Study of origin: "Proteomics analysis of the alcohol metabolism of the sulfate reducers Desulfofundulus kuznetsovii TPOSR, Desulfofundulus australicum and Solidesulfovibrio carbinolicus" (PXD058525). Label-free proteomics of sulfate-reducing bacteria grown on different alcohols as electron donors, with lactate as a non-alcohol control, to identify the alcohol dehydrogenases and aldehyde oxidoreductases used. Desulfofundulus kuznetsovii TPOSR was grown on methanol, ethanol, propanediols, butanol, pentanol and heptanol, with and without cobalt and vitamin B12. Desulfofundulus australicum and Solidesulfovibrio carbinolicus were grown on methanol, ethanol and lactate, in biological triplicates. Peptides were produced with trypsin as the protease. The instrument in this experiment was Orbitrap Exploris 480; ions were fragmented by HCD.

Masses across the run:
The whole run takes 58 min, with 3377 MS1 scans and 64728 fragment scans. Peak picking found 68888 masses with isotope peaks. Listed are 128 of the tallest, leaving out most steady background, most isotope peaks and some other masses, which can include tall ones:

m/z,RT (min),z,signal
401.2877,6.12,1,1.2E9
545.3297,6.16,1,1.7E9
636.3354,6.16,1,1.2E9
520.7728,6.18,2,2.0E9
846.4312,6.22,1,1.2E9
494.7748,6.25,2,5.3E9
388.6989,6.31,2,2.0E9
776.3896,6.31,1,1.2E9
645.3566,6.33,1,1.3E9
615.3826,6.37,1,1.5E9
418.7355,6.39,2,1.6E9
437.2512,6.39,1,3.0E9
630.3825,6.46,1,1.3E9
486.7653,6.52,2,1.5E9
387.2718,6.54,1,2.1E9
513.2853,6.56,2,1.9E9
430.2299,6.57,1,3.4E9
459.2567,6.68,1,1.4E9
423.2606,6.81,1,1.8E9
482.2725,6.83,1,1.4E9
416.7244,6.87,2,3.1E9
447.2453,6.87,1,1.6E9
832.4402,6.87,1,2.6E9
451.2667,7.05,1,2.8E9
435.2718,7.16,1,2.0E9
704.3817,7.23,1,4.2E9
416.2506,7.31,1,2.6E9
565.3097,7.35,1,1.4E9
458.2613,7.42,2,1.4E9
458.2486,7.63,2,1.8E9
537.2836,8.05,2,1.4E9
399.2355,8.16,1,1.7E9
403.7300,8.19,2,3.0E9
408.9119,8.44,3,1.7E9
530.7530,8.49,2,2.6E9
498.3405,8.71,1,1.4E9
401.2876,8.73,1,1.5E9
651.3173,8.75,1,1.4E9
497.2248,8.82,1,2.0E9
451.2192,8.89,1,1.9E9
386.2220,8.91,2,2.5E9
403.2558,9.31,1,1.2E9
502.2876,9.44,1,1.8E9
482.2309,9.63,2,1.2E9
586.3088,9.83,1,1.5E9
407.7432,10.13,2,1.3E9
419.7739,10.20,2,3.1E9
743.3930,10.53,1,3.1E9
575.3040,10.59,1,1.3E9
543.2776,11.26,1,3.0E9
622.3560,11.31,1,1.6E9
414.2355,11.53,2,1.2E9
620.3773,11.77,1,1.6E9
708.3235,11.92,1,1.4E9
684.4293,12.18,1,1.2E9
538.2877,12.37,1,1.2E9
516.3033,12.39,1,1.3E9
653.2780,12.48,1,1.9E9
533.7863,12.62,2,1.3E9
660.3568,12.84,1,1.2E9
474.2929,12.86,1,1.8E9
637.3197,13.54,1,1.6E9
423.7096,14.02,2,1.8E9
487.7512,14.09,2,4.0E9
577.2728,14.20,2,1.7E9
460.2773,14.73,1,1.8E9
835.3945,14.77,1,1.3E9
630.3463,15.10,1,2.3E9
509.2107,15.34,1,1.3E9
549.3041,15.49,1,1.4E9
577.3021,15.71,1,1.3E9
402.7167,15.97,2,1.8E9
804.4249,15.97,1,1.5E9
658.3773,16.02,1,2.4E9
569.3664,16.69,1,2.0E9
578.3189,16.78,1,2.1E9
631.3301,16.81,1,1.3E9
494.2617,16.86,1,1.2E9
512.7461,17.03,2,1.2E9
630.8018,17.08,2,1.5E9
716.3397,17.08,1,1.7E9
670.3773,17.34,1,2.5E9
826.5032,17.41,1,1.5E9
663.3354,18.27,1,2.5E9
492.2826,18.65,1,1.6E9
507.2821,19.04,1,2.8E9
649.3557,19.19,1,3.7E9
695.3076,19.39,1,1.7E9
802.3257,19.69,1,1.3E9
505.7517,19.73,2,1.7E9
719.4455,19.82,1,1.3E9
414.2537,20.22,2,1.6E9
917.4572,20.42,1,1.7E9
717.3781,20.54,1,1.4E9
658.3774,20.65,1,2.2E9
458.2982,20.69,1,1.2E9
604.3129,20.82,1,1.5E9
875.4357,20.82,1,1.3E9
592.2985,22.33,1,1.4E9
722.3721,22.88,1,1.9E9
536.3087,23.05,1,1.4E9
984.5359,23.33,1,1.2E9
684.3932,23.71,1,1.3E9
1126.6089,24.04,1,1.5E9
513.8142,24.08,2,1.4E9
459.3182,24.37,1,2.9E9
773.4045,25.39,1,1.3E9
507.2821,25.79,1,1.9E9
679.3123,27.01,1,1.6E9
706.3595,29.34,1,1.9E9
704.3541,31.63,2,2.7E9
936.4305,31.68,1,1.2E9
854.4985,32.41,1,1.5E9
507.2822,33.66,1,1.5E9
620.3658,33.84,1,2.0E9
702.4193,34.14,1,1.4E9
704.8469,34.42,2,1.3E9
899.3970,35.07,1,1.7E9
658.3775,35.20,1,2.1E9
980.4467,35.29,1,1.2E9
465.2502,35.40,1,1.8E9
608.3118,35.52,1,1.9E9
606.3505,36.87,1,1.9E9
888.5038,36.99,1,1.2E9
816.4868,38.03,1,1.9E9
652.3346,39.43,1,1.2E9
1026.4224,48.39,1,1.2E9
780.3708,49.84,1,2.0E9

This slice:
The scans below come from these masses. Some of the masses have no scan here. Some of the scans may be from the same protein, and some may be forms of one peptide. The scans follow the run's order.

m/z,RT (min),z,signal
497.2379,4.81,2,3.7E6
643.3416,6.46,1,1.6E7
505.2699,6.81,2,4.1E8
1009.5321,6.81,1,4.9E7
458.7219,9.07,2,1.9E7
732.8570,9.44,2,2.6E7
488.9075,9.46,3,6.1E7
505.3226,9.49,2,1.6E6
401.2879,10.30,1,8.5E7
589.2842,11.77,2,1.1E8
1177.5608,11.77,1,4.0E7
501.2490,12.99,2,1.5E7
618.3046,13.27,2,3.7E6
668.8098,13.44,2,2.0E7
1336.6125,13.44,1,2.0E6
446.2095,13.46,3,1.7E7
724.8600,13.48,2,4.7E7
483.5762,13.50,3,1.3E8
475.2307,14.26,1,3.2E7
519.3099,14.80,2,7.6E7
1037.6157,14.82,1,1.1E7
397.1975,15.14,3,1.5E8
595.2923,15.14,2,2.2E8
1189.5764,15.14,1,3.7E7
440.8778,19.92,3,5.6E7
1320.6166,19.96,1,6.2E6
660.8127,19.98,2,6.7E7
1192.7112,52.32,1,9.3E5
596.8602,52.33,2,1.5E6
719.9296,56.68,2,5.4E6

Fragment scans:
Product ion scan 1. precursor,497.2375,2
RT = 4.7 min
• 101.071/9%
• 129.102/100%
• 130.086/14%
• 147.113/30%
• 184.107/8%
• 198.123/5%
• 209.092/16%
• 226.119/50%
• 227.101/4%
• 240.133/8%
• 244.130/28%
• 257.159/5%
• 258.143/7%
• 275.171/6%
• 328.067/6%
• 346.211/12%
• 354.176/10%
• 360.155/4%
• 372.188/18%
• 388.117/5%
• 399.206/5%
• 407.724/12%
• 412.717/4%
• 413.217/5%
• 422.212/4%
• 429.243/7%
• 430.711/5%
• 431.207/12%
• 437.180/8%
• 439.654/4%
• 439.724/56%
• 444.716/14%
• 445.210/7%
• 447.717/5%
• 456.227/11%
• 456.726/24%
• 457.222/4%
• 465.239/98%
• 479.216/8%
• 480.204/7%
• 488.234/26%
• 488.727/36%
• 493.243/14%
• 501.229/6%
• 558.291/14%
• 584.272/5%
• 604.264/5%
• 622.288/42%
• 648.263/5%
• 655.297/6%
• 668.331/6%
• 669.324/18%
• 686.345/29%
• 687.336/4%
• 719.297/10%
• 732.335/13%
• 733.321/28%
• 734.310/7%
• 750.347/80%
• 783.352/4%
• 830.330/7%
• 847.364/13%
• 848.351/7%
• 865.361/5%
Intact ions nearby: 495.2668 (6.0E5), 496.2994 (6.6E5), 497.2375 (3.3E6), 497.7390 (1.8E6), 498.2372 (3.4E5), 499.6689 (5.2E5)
Peak assignments:
147.113	y1
275.171	y2
346.211	y3
493.243	y4
622.288	y5
750.347	y6
439.724	y7^2+
244.130	b2
372.188	b3
501.229	b4
648.263	b5
719.297	b6
360.155	b6^2+
847.364	b7
129.102	y1-H2O
130.086	y1-NH3
257.159	y2-H2O
258.143	y2-NH3
429.243	y4-CH4SO
558.291	y5-CH4SO
686.345	y6-CH4SO
732.335	y6-H2O
733.321	y6-NH3
407.724	y7-CH4SO^2+
431.207	y7-NH3^2+
226.119	b2-H2O
227.101	b2-NH3
354.176	b3-H2O
830.330	b7-NH3
465.239	precursor-CH4SO^2+
488.234	precursor-H2O^2+
488.727	precursor-NH3^2+
101.071	Q immonium
Best match: DKQEM(+15.99)AQK
P(correct): 0.99
Source protein: sulfate adenylyltransferase (SAMN02745219_03055, A0A1M6L4S9, Desulfofundulus thermosubterraneus)

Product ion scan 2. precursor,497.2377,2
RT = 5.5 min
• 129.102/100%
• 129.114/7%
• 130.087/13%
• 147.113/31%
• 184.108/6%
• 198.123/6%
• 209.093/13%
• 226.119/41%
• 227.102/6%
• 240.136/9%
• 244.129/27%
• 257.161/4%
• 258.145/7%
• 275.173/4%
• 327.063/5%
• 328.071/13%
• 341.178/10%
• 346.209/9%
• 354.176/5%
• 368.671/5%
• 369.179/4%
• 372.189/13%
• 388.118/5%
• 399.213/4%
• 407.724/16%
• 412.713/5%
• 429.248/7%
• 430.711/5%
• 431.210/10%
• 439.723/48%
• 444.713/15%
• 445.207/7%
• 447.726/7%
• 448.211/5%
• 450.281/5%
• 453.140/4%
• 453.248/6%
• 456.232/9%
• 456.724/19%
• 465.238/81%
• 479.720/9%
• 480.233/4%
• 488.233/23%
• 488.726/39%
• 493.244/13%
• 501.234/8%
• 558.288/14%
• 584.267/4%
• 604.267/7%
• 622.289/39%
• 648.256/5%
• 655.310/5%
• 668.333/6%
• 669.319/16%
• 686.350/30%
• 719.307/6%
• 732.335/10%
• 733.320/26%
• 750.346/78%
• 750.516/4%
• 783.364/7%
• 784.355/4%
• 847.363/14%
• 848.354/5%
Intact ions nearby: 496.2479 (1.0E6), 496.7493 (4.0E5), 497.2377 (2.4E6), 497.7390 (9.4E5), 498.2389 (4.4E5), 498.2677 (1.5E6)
The same precursor as scan 1. The peaks in common include that scan's b7, y1, y2, y3, y4, y5, y6 and y7^2+.
Peak assignments:
147.113	y1
275.173	y2
346.209	y3
493.244	y4
622.289	y5
750.346	y6
439.723	y7^2+
244.129	b2
372.189	b3
501.234	b4
719.307	b6
847.363	b7
129.102	y1-H2O
130.087	y1-NH3
257.161	y2-H2O
258.145	y2-NH3
429.248	y4-CH4SO
558.288	y5-CH4SO
686.350	y6-CH4SO
732.335	y6-H2O
733.320	y6-NH3
407.724	y7-CH4SO^2+
431.210	y7-NH3^2+
226.119	b2-H2O
227.102	b2-NH3
354.176	b3-H2O
584.267	b5-CH4SO
655.310	b6-CH4SO
783.364	b7-CH4SO
465.238	precursor-CH4SO^2+
488.233	precursor-H2O^2+
488.726	precursor-NH3^2+
Best match: DKQEM(+15.99)AQK
P(correct): 0.99
Source protein: sulfate adenylyltransferase (SAMN02745219_03055, A0A1M6L4S9, Desulfofundulus thermosubterraneus)

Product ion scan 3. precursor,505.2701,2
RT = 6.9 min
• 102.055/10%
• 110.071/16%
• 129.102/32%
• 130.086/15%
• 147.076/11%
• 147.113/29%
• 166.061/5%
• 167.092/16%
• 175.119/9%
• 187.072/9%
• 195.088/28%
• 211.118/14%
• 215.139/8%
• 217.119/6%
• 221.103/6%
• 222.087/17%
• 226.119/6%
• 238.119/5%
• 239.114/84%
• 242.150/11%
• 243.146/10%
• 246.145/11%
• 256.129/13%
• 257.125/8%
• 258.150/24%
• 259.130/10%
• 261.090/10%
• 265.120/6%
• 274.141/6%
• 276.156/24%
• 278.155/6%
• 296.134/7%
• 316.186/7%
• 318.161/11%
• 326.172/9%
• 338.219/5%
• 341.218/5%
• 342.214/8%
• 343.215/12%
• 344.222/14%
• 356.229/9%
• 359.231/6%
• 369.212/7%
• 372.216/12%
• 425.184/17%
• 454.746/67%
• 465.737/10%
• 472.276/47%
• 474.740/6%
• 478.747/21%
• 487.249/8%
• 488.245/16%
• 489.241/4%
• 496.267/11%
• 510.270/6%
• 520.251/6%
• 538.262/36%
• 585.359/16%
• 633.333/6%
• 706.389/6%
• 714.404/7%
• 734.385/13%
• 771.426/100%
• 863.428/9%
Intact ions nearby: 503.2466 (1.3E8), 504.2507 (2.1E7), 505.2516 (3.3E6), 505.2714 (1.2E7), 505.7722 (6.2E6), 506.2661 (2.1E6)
Peak assignments:
147.113	y1
276.156	y2
472.276	y4
585.359	y5
714.404	y6
771.426	y7
454.746	y8^2+
239.114	b2
296.134	b3
538.262	b5
318.161	b6^2+
734.385	b7
863.428	b8
129.102	y1-H2O
130.086	y1-NH3
259.130	y2-NH3
221.103	b2-H2O
520.251	b5-H2O
211.118	a2
510.270	a5
706.389	a7
496.267	precursor-H2O^2+
167.092	internal HG-CO
187.072	internal GE
195.088	internal HG
326.172	internal PVE
102.055	E immonium
110.071	H immonium
Best match: THGELPVEK
P(correct): 0.99
Source protein: sulfate adenylyltransferase (SAMN02745219_03055, A0A1M6L4S9, Desulfofundulus thermosubterraneus)

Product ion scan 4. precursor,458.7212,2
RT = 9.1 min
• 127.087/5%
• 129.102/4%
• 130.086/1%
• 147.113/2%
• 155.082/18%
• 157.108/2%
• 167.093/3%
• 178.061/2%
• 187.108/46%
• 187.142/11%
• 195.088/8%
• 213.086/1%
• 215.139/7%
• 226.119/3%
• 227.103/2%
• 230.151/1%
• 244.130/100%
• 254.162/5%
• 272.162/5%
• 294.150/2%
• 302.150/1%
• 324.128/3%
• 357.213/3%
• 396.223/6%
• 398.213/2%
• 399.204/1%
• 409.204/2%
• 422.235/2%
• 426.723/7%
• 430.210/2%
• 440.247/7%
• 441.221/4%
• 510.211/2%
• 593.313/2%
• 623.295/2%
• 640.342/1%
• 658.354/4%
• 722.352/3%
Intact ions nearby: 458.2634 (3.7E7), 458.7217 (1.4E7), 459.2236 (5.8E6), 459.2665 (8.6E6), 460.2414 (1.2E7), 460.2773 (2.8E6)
Peak assignments:
147.113	y1
294.150	y2
593.313	y4
722.352	y5
430.210	y6^2+
195.088	b2
324.128	b3
510.211	b4
623.295	b5
129.102	y1-H2O
130.086	y1-NH3
230.151	y2-CH4SO
658.354	y5-CH4SO
398.213	y6-CH4SO^2+
167.093	a2
426.723	precursor-CH4SO^2+
Best match: GHEWLM(+15.99)K
P(correct): 0.90
Source protein: sulfate adenylyltransferase (SAMN02745219_03055, A0A1M6L4S9, Desulfofundulus thermosubterraneus)

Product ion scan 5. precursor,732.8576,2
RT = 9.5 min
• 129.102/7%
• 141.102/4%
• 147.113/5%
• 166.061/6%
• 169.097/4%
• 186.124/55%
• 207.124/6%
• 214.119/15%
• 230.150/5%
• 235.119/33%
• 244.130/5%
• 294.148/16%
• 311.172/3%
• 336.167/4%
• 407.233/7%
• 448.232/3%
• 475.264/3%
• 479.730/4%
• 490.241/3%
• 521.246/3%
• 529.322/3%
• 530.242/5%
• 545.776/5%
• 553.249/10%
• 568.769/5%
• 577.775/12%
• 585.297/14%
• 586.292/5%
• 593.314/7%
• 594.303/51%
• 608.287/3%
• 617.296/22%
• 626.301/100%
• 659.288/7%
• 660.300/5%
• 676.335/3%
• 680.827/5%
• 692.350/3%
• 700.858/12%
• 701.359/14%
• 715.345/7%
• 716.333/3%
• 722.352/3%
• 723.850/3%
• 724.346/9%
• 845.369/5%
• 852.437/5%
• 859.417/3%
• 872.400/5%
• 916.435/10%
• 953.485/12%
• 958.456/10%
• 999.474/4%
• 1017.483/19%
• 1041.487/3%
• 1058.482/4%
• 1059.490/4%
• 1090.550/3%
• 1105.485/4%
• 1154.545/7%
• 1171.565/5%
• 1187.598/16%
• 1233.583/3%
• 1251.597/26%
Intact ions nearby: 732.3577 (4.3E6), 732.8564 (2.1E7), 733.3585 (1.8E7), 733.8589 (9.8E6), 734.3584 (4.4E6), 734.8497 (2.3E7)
Relative to scan 4, this peptide measures about 548.27 Da heavier. The peaks in common include scan 4's y1, y2, y4 and y5. Shifted by that mass: that scan's b3 to 872.400 (b8 here), b4 to 1058.482 (b9 here), b5 to 1171.565 (b10 here).
Peak assignments:
147.113	y1
294.148	y2
407.233	y3
593.314	y4
722.352	y5
859.417	y6
916.435	y7
1017.483	y8
1154.545	y9
577.775	y9^2+
1251.597	y10
626.301	y10^2+
214.119	b2
311.172	b3
448.232	b4
872.400	b8
1058.482	b9
1171.565	b10
586.292	b10^2+
129.102	y1-H2O
230.150	y2-CH4SO
852.437	y7-CH4SO
953.485	y8-CH4SO
999.474	y8-H2O
1090.550	y9-CH4SO
545.776	y9-CH4SO^2+
568.769	y9-H2O^2+
1187.598	y10-CH4SO
1233.583	y10-H2O
594.303	y10-CH4SO^2+
617.296	y10-H2O^2+
186.124	a2
700.858	precursor-CH4SO^2+
723.850	precursor-H2O^2+
724.346	precursor-NH3^2+
207.124	internal PH-CO
235.119	internal PH
336.167	internal PHT
659.288	internal PHTGHE
701.359	precursor-CH4SO^2+ isotope
1059.490	b9 isotope
Best match: NVPHTGHEWLM(+15.99)K
P(correct): 0.99
Source protein: sulfate adenylyltransferase (SAMN02745219_03055, A0A1M6L4S9, Desulfofundulus thermosubterraneus)

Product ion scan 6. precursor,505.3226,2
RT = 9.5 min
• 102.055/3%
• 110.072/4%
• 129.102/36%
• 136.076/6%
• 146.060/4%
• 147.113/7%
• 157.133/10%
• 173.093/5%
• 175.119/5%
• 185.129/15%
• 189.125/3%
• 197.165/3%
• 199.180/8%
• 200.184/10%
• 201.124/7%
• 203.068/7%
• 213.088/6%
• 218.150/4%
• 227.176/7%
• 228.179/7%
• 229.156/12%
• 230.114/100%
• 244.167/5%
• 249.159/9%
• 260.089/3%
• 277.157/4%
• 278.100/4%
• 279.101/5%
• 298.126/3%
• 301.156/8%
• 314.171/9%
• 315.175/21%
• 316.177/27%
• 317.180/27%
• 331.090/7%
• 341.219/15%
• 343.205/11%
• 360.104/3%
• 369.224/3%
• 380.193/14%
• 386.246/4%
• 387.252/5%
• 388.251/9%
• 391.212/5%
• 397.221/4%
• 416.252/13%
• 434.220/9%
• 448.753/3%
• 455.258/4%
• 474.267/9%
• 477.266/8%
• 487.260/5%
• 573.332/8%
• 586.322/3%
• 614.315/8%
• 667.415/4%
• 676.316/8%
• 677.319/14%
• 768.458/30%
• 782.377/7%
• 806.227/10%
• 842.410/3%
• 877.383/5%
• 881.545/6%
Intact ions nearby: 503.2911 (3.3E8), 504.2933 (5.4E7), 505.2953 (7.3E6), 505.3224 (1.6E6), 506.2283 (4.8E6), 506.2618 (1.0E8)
Peak assignments:
147.113	y1
244.167	y2
341.219	y3
455.258	y4
667.415	y6
768.458	y7
881.545	y8
129.102	y1-H2O
Best match: KITLVNPPK
P(correct): 0.90
Source protein: sulfate adenylyltransferase (SAMN02745219_03055, A0A1M6L4S9, Desulfofundulus thermosubterraneus)

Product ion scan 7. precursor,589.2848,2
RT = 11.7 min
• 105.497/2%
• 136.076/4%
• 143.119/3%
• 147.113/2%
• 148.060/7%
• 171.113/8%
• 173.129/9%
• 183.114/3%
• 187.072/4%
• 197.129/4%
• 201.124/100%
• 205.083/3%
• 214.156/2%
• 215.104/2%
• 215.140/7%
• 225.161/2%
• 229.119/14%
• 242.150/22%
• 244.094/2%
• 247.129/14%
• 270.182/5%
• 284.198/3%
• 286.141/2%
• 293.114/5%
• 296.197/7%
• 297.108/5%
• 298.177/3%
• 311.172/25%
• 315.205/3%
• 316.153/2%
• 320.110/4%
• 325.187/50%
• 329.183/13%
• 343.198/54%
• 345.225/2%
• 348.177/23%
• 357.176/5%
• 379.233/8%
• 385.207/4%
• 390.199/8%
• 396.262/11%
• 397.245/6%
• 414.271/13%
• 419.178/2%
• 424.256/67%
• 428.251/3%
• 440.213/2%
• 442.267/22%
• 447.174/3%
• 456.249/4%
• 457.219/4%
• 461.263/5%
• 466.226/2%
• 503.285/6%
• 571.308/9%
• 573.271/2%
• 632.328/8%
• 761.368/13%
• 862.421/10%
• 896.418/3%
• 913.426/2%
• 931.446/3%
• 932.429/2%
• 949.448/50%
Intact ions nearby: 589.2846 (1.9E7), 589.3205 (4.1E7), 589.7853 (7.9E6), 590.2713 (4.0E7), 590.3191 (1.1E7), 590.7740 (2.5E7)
Peak assignments:
147.113	y1
390.199	y3
503.285	y4
632.328	y5
761.368	y6
862.421	y7
949.448	y8
229.119	b2
316.153	b3
931.446	y8-H2O
932.429	y8-NH3
466.226	y8-H2O^2+
201.124	a2
357.176	internal EIN
447.174	internal STEE
Best match: DISTEEINEK
P(correct): 0.99
Source protein: sulfate adenylyltransferase (SAMN02745219_03055, A0A1M6L4S9, Desulfofundulus thermosubterraneus)

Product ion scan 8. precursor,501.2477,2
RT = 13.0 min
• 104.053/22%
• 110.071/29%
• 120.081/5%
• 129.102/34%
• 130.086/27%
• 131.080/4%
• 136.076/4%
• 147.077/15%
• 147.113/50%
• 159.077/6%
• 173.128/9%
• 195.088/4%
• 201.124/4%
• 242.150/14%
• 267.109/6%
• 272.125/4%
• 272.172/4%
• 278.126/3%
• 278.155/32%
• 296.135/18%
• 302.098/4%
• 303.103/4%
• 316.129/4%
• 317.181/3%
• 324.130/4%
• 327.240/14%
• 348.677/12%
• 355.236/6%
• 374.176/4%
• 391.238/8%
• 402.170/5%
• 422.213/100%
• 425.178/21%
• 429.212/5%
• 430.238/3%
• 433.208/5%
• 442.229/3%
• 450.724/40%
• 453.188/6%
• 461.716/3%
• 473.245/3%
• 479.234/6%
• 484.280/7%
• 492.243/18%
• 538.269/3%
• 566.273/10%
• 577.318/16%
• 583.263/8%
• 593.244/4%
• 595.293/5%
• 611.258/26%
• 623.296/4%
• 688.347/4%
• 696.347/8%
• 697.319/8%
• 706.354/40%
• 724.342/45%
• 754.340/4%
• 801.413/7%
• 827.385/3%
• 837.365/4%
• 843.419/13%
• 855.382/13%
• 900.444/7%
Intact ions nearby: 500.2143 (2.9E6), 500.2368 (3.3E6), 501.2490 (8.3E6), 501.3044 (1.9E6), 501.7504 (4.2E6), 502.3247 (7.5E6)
Peak assignments:
147.113	y1
278.155	y2
391.238	y3
577.318	y4
706.354	y5
843.419	y6
422.213	y6^2+
900.444	y7
450.724	y7^2+
159.077	b2
296.135	b3
425.178	b4
611.258	b5
724.342	b6
855.382	b7
129.102	y1-H2O
130.086	y1-NH3
688.347	y5-H2O
278.126	b3-H2O
593.244	b5-H2O
837.365	b7-H2O
131.080	a2
583.263	a5
696.347	a6
827.385	a7
492.243	precursor-H2O^2+
195.088	internal GH
267.109	internal HE
316.129	internal EW
324.130	internal GHE
429.212	internal EWL
453.188	internal HEW
566.273	internal HEWL
104.053	M immonium
110.071	H immonium
Best match: TGHEWLMK
P(correct): 0.99
Source protein: sulfate adenylyltransferase (SAMN02745219_03055, A0A1M6L4S9, Desulfofundulus thermosubterraneus)

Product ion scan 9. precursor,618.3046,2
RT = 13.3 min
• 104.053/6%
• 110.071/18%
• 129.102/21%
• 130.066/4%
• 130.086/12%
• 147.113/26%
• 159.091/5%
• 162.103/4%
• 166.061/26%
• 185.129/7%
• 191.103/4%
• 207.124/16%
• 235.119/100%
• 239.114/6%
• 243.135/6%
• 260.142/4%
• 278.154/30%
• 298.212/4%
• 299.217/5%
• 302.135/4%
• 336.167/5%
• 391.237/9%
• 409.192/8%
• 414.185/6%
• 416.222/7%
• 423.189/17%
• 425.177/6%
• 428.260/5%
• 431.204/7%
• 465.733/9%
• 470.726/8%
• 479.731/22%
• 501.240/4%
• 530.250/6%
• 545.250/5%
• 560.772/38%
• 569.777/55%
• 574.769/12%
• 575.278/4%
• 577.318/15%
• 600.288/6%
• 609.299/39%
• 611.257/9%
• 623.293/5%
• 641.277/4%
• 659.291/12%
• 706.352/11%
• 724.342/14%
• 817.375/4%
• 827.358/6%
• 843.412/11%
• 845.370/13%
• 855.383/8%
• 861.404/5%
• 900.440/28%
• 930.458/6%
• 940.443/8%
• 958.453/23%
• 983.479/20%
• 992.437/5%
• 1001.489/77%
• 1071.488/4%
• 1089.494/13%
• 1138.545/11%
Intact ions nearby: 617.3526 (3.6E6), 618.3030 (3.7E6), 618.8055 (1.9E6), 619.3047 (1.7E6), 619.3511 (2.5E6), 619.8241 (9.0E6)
Compared with scan 8, the neutral mass is about 234.11 Da heavier. Shared peaks include scan 8's y1, y2, y3, y4, y6 and y7. Moved by the same mass: that scan's b3 to 530.250 (b5 here), b4 to 659.291 (b6 here), b5 to 845.370 (b7 here), b6 to 958.453 (b8 here), b7 to 1089.494 (b9 here).
Peak assignments:
147.113	y1
278.154	y2
391.237	y3
577.318	y4
843.412	y6
900.440	y7
1001.489	y8
1138.545	y9
569.777	y9^2+
235.119	b2
336.167	b3
530.250	b5
659.291	b6
845.370	b7
423.189	b7^2+
958.453	b8
479.731	b8^2+
1089.494	b9
545.250	b9^2+
129.102	y1-H2O
130.086	y1-NH3
260.142	y2-H2O
983.479	y8-H2O
560.772	y9-H2O^2+
641.277	b6-H2O
827.358	b7-H2O
414.185	b7-H2O^2+
940.443	b8-H2O
470.726	b8-H2O^2+
1071.488	b9-H2O
207.124	a2
817.375	a7
930.458	a8
609.299	precursor-H2O^2+
239.114	internal HT
425.177	internal TGHE
104.053	M immonium
110.071	H immonium
159.091	W immonium
Best match: PHTGHEWLMK
P(correct): 0.99
Source protein: sulfate adenylyltransferase (SAMN02745219_03055, A0A1M6L4S9, Desulfofundulus thermosubterraneus)

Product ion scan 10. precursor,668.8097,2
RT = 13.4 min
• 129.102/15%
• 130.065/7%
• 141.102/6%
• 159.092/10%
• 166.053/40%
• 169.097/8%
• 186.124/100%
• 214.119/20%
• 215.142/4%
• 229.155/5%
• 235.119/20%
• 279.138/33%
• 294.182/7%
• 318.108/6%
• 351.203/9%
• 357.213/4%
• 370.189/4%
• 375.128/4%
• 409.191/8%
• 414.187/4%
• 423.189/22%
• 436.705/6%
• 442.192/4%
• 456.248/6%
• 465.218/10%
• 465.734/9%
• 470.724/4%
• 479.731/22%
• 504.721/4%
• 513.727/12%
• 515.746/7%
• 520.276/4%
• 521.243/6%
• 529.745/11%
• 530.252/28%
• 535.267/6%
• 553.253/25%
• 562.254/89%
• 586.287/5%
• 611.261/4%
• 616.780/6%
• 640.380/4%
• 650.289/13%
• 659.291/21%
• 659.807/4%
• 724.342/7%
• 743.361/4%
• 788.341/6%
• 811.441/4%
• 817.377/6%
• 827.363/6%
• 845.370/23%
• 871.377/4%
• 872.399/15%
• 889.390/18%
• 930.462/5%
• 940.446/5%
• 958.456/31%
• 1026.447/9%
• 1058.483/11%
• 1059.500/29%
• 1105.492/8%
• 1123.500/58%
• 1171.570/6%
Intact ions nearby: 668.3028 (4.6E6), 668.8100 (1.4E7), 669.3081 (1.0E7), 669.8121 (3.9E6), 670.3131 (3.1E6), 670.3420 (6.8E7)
Relative to scan 5, the neutral mass is about 128.10 Da lighter. Recurring here: scan 5's b2, b8, b9, b10 and b10^2+. Shifted by that mass: scan 5's y2 to 166.053 (y1 here), y3 to 279.138 (y2 here), y4 to 465.218 (y3 here), y7 to 788.341 (y6 here), y8 to 889.390 (y7 here).
Peak assignments:
166.053	y1
279.138	y2
465.218	y3
788.341	y6
889.390	y7
1026.447	y8
513.727	y8^2+
1123.500	y9
562.254	y9^2+
214.119	b2
743.361	b7
872.399	b8
436.705	b8^2+
1058.483	b9
529.745	b9^2+
1171.570	b10
586.287	b10^2+
215.142	y2-CH4SO
724.342	y6-CH4SO
871.377	y7-H2O
504.721	y8-H2O^2+
1059.500	y9-CH4SO
1105.492	y9-H2O
530.252	y9-CH4SO^2+
553.253	y9-H2O^2+
186.124	a2
659.807	precursor-H2O^2+
235.119	internal PH
659.291	internal PHTGHE
159.092	W immonium
Best match: NVPHTGHEWLM(+15.99)
P(correct): 0.99
Source protein: sulfate adenylyltransferase (SAMN02745219_03055, A0A1M6L4S9, Desulfofundulus thermosubterraneus)

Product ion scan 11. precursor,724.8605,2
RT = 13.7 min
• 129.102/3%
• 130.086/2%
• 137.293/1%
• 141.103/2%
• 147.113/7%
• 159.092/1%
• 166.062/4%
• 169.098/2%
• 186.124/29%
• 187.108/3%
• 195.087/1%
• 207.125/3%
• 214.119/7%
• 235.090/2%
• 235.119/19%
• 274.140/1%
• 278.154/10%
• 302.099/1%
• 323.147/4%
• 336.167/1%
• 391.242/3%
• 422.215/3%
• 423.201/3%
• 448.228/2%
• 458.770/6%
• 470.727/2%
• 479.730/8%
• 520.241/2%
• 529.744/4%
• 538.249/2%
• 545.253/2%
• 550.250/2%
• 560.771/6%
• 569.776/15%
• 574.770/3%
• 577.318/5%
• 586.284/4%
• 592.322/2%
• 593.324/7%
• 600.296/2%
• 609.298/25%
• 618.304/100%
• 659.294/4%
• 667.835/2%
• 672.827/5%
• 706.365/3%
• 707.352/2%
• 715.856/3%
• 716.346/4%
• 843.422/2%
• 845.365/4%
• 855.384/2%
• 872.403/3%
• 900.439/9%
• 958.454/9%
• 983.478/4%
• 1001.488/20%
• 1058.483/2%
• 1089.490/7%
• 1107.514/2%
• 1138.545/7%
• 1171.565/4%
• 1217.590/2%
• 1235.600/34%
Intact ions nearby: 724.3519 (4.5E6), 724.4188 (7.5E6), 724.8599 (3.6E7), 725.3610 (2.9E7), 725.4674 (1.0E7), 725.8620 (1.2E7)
Relative to scan 5, this peptide measures about 15.99 Da lighter. Recurring here: that scan's b2, b4, b8, b9, b10, b10^2+ and y1. Moved by the same mass: that scan's y2 to 278.154, y3 to 391.242, y4 to 577.318, y5 to 706.365, y6 to 843.422.
Peak assignments:
147.113	y1
278.154	y2
391.242	y3
577.318	y4
706.365	y5
843.422	y6
422.215	y6^2+
900.439	y7
1001.488	y8
1138.545	y9
569.776	y9^2+
1235.600	y10
618.304	y10^2+
667.835	y11^2+
214.119	b2
448.228	b4
872.403	b8
1058.483	b9
529.744	b9^2+
1171.565	b10
586.284	b10^2+
129.102	y1-H2O
130.086	y1-NH3
983.478	y8-H2O
560.771	y9-H2O^2+
1217.590	y10-H2O
609.298	y10-H2O^2+
855.384	b8-NH3
186.124	a2
715.856	precursor-H2O^2+
716.346	precursor-NH3^2+
195.087	internal GH
207.125	internal PH-CO
235.119	internal PH
336.167	internal PHT
659.294	internal PHTGHE
159.092	W immonium
Best match: NVPHTGHEWLMK
P(correct): 0.99
Source protein: sulfate adenylyltransferase (SAMN02745219_03055, A0A1M6L4S9, Desulfofundulus thermosubterraneus)

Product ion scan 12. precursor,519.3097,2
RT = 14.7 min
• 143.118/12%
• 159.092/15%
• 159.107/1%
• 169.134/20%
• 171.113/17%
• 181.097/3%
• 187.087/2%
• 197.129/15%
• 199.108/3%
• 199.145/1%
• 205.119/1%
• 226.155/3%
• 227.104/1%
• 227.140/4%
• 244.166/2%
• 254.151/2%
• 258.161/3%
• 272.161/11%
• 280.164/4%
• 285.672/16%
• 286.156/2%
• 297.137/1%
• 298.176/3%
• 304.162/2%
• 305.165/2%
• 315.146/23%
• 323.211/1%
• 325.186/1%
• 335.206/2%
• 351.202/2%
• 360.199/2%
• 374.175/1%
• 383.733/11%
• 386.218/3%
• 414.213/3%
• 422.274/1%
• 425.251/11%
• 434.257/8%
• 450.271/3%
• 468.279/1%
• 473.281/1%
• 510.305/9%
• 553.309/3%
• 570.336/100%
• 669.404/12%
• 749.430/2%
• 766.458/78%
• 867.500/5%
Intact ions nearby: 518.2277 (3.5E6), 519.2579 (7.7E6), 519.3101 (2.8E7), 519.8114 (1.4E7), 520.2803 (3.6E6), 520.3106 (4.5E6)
Peak assignments:
360.199	y3
473.281	y4
570.336	y5
285.672	y5^2+
669.404	y6
335.206	y6^2+
766.458	y7
383.733	y7^2+
867.500	y8
434.257	y8^2+
171.113	b2
272.161	b3
468.279	b5
553.309	y5-NH3
749.430	y7-NH3
425.251	y8-H2O^2+
254.151	b3-H2O
351.202	b4-H2O
450.271	b5-H2O
143.118	a2
244.166	a3
510.305	precursor-H2O^2+
169.134	internal PV-CO
181.097	internal TP-H2O
197.129	internal PV
199.108	internal TP
280.164	internal TPV-H2O
298.176	internal TPV
Best match: GLTPVPIRGQ
P(correct): 0.99
Source protein: sulfate adenylyltransferase (SAMN02745219_03055, A0A1M6L4S9, Desulfofundulus thermosubterraneus)

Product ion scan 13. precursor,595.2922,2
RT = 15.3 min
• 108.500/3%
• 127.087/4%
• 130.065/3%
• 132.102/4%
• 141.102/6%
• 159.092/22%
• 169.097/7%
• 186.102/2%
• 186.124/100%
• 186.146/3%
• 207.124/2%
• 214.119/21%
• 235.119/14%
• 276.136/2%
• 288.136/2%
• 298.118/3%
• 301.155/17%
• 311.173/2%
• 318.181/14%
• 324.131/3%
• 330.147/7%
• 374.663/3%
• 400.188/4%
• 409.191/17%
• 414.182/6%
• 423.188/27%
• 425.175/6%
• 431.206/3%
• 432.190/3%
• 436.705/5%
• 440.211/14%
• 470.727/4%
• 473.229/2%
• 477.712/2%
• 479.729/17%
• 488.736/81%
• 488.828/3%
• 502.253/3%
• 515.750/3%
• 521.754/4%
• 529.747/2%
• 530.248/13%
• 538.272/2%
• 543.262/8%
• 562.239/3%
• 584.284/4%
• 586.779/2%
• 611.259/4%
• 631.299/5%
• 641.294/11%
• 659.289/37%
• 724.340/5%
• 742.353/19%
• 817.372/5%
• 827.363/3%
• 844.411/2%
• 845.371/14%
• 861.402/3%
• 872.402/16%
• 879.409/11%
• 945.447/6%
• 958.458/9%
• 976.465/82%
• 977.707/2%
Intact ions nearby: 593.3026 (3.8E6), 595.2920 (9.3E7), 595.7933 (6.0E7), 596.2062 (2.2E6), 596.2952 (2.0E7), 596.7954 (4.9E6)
Relative to scan 11, this peptide measures about 259.14 Da lighter. Shared peaks include scan 11's b2, b8 and b9^2+. Moved by the same mass: that scan's y3 to 132.102 (y1 here), y4 to 318.181 (y2 here), y6 to 584.284 (y4 here), y8 to 742.353 (y6 here), y9 to 879.409 (y7 here).
Peak assignments:
132.102	y1
318.181	y2
584.284	y4
742.353	y6
879.409	y7
440.211	y7^2+
976.465	y8
488.736	y8^2+
538.272	y9^2+
214.119	b2
311.173	b3
872.402	b8
436.705	b8^2+
529.747	b9^2+
724.340	y6-H2O
861.402	y7-H2O
958.458	y8-H2O
479.729	y8-H2O^2+
431.206	b4-NH3
186.124	a2
844.411	a8
586.779	precursor-NH3^2+
207.124	internal PH-CO
235.119	internal PH
324.131	internal GHE
425.175	internal TGHE
530.248	internal PHTGH
659.289	internal PHTGHE
159.092	W immonium
Best match: NVPHTGHEWL
P(correct): 0.99
Source protein: sulfate adenylyltransferase (SAMN02745219_03055, A0A1M6L4S9, Desulfofundulus thermosubterraneus)

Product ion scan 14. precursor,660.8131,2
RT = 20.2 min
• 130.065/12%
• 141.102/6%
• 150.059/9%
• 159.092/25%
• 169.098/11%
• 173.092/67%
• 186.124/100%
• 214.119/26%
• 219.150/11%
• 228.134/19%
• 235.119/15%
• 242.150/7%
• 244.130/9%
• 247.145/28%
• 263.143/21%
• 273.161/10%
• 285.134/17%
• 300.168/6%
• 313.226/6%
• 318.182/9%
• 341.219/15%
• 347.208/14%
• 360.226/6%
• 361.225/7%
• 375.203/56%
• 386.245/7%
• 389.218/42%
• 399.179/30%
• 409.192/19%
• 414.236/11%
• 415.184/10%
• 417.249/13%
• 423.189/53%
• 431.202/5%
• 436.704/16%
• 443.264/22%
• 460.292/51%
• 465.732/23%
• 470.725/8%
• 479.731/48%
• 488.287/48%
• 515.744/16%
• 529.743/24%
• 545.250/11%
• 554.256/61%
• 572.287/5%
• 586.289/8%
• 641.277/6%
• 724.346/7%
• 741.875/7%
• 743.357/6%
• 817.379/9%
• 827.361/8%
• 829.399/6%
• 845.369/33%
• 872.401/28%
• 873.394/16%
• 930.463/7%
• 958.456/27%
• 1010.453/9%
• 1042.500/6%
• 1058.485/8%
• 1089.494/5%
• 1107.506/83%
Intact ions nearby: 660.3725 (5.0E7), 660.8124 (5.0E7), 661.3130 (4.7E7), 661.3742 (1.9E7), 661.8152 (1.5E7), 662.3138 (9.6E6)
Compared with scan 10, this peptide measures about 15.99 Da lighter. The peaks in common include that scan's b2, b7, b8, b8^2+, b9, b9^2+ and b10^2+. Moved by the same mass: scan 10's y1 to 150.059, y2 to 263.143, y7 to 873.394, y8 to 1010.453, y9 to 1107.506.
Peak assignments:
150.059	y1
263.143	y2
873.394	y7
1010.453	y8
1107.506	y9
554.256	y9^2+
214.119	b2
743.357	b7
872.401	b8
436.704	b8^2+
1058.485	b9
529.743	b9^2+
586.289	b10^2+
1089.494	y9-H2O
545.250	y9-H2O^2+
431.202	b4-NH3
186.124	a2
159.092	W immonium
Best match: NVPHTGHEWLM
P(correct): 0.99
Source protein: sulfate adenylyltransferase (SAMN02745219_03055, A0A1M6L4S9, Desulfofundulus thermosubterraneus)

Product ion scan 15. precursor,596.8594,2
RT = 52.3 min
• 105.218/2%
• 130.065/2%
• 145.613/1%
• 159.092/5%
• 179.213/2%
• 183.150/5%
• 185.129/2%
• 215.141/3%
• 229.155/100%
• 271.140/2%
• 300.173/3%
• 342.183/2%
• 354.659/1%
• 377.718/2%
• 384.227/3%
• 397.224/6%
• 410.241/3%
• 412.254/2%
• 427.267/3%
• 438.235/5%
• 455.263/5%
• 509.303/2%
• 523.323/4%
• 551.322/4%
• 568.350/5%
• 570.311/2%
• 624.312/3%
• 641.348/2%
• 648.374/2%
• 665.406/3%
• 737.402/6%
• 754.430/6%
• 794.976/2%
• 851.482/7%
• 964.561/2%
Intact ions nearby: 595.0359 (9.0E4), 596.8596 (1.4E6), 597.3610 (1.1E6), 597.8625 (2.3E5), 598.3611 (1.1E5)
Peak assignments:
229.155	y2
185.129	b2
455.263	b5
568.350	b6
754.430	b7
851.482	b8
964.561	b9
438.235	b5-NH3
551.322	b6-NH3
737.402	b7-NH3
427.267	a5
271.140	internal NGV
300.173	internal LW
384.227	internal NGVL
397.224	internal LWP
159.092	W immonium
Best match: LANGVLWPIPI
P(correct): 0.99
Source protein: sulfate adenylyltransferase (SAMN02745219_03055, A0A1M6L4S9, Desulfofundulus thermosubterraneus)

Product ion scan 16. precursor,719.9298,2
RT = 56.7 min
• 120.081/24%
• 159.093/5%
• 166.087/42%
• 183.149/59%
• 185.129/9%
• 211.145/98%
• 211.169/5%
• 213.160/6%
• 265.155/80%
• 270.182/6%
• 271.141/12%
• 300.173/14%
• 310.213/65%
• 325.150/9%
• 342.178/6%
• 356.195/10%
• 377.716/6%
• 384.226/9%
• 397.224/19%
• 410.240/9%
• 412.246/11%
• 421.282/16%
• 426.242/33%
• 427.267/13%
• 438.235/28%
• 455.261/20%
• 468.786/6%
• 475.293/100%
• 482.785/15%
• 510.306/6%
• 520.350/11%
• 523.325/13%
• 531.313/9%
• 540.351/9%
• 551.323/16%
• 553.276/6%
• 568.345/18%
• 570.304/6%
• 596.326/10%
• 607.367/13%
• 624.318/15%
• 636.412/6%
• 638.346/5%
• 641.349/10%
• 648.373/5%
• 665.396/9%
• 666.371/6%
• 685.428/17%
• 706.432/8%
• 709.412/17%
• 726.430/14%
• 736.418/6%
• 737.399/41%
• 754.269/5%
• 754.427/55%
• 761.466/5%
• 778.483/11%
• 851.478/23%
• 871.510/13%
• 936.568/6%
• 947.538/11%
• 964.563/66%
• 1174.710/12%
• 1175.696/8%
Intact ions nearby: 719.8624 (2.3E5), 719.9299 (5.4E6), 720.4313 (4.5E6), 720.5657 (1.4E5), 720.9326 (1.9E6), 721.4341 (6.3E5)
Relative to scan 15, this peptide measures about 246.14 Da heavier. Shared peaks include scan 15's b2, b5, b6, b7, b8 and b9. Shifted by that mass: scan 15's y2 to 475.293 (y4 here).
Peak assignments:
166.087	y1
265.155	y2
475.293	y4
685.428	y6
871.510	y7
185.129	b2
356.195	b4
455.261	b5
568.345	b6
754.427	b7
851.478	b8
964.563	b9
1174.710	b11
438.235	b5-NH3
551.323	b6-NH3
736.418	b7-H2O
737.399	b7-NH3
947.538	b9-NH3
427.267	a5
540.351	a6
726.430	a7
936.568	a9
183.149	internal PI-CO
211.145	internal PI
213.160	internal VL
270.182	internal GVL
271.141	internal NGV
300.173	internal LW
310.213	internal PIV
342.178	internal ANGV
384.226	internal NGVL
397.224	internal LWP
421.282	internal PIPI
510.306	internal LWPI
520.350	internal PIPIV
120.081	F immonium
159.093	W immonium
Best match: LANGVLWPIPIVF
P(correct): 0.99
Source protein: sulfate adenylyltransferase (SAMN02745219_03055, A0A1M6L4S9, Desulfofundulus thermosubterraneus)

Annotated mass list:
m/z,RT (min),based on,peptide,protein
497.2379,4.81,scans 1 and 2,DKQEM(+15.99)AQK,sulfate adenylyltransferase (A0A1M6L4S9)
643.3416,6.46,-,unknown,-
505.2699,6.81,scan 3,THGELPVEK,sulfate adenylyltransferase (A0A1M6L4S9)
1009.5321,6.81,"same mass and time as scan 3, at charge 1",THGELPVEK,sulfate adenylyltransferase (A0A1M6L4S9)
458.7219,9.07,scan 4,GHEWLM(+15.99)K,sulfate adenylyltransferase (A0A1M6L4S9)
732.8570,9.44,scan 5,NVPHTGHEWLM(+15.99)K,sulfate adenylyltransferase (A0A1M6L4S9)
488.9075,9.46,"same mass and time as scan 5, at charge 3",NVPHTGHEWLM(+15.99)K,sulfate adenylyltransferase (A0A1M6L4S9)
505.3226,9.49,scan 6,KITLVNPPK,sulfate adenylyltransferase (A0A1M6L4S9)
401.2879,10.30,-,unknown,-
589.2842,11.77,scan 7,DISTEEINEK,sulfate adenylyltransferase (A0A1M6L4S9)
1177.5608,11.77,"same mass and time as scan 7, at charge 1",DISTEEINEK,sulfate adenylyltransferase (A0A1M6L4S9)
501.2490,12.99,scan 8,TGHEWLMK,sulfate adenylyltransferase (A0A1M6L4S9)
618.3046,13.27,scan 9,PHTGHEWLMK,sulfate adenylyltransferase (A0A1M6L4S9)
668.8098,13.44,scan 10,NVPHTGHEWLM(+15.99),sulfate adenylyltransferase (A0A1M6L4S9)
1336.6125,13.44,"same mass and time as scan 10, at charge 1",NVPHTGHEWLM(+15.99),sulfate adenylyltransferase (A0A1M6L4S9)
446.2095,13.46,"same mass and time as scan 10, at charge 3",NVPHTGHEWLM(+15.99),sulfate adenylyltransferase (A0A1M6L4S9)
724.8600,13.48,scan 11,NVPHTGHEWLMK,sulfate adenylyltransferase (A0A1M6L4S9)
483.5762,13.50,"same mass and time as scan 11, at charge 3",NVPHTGHEWLMK,sulfate adenylyltransferase (A0A1M6L4S9)
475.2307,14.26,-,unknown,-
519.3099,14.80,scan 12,GLTPVPIRGQ,sulfate adenylyltransferase (A0A1M6L4S9)
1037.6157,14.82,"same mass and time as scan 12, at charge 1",GLTPVPIRGQ,sulfate adenylyltransferase (A0A1M6L4S9)
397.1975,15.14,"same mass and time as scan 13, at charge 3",NVPHTGHEWL,sulfate adenylyltransferase (A0A1M6L4S9)
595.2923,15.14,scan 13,NVPHTGHEWL,sulfate adenylyltransferase (A0A1M6L4S9)
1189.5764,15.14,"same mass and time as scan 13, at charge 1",NVPHTGHEWL,sulfate adenylyltransferase (A0A1M6L4S9)
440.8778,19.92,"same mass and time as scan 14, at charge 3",NVPHTGHEWLM,sulfate adenylyltransferase (A0A1M6L4S9)
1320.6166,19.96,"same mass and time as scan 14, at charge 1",NVPHTGHEWLM,sulfate adenylyltransferase (A0A1M6L4S9)
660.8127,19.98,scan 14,NVPHTGHEWLM,sulfate adenylyltransferase (A0A1M6L4S9)
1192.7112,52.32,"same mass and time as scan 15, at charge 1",LANGVLWPIPI,sulfate adenylyltransferase (A0A1M6L4S9)
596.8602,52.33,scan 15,LANGVLWPIPI,sulfate adenylyltransferase (A0A1M6L4S9)
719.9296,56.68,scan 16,LANGVLWPIPIVF,sulfate adenylyltransferase (A0A1M6L4S9)

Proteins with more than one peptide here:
- Scans 1, 2, 3, 4, 5, 6, 7, 8, 9, 10, 11, 12, 13, 14, 15 and 16: 13 peptides of sulfate adenylyltransferase (SAMN02745219_03055, A0A1M6L4S9, Desulfofundulus thermosubterraneus). These scans cover residues 27-36, 70-92, 121-128, 154-162, 196-207 and 213-221 of its 420 residues.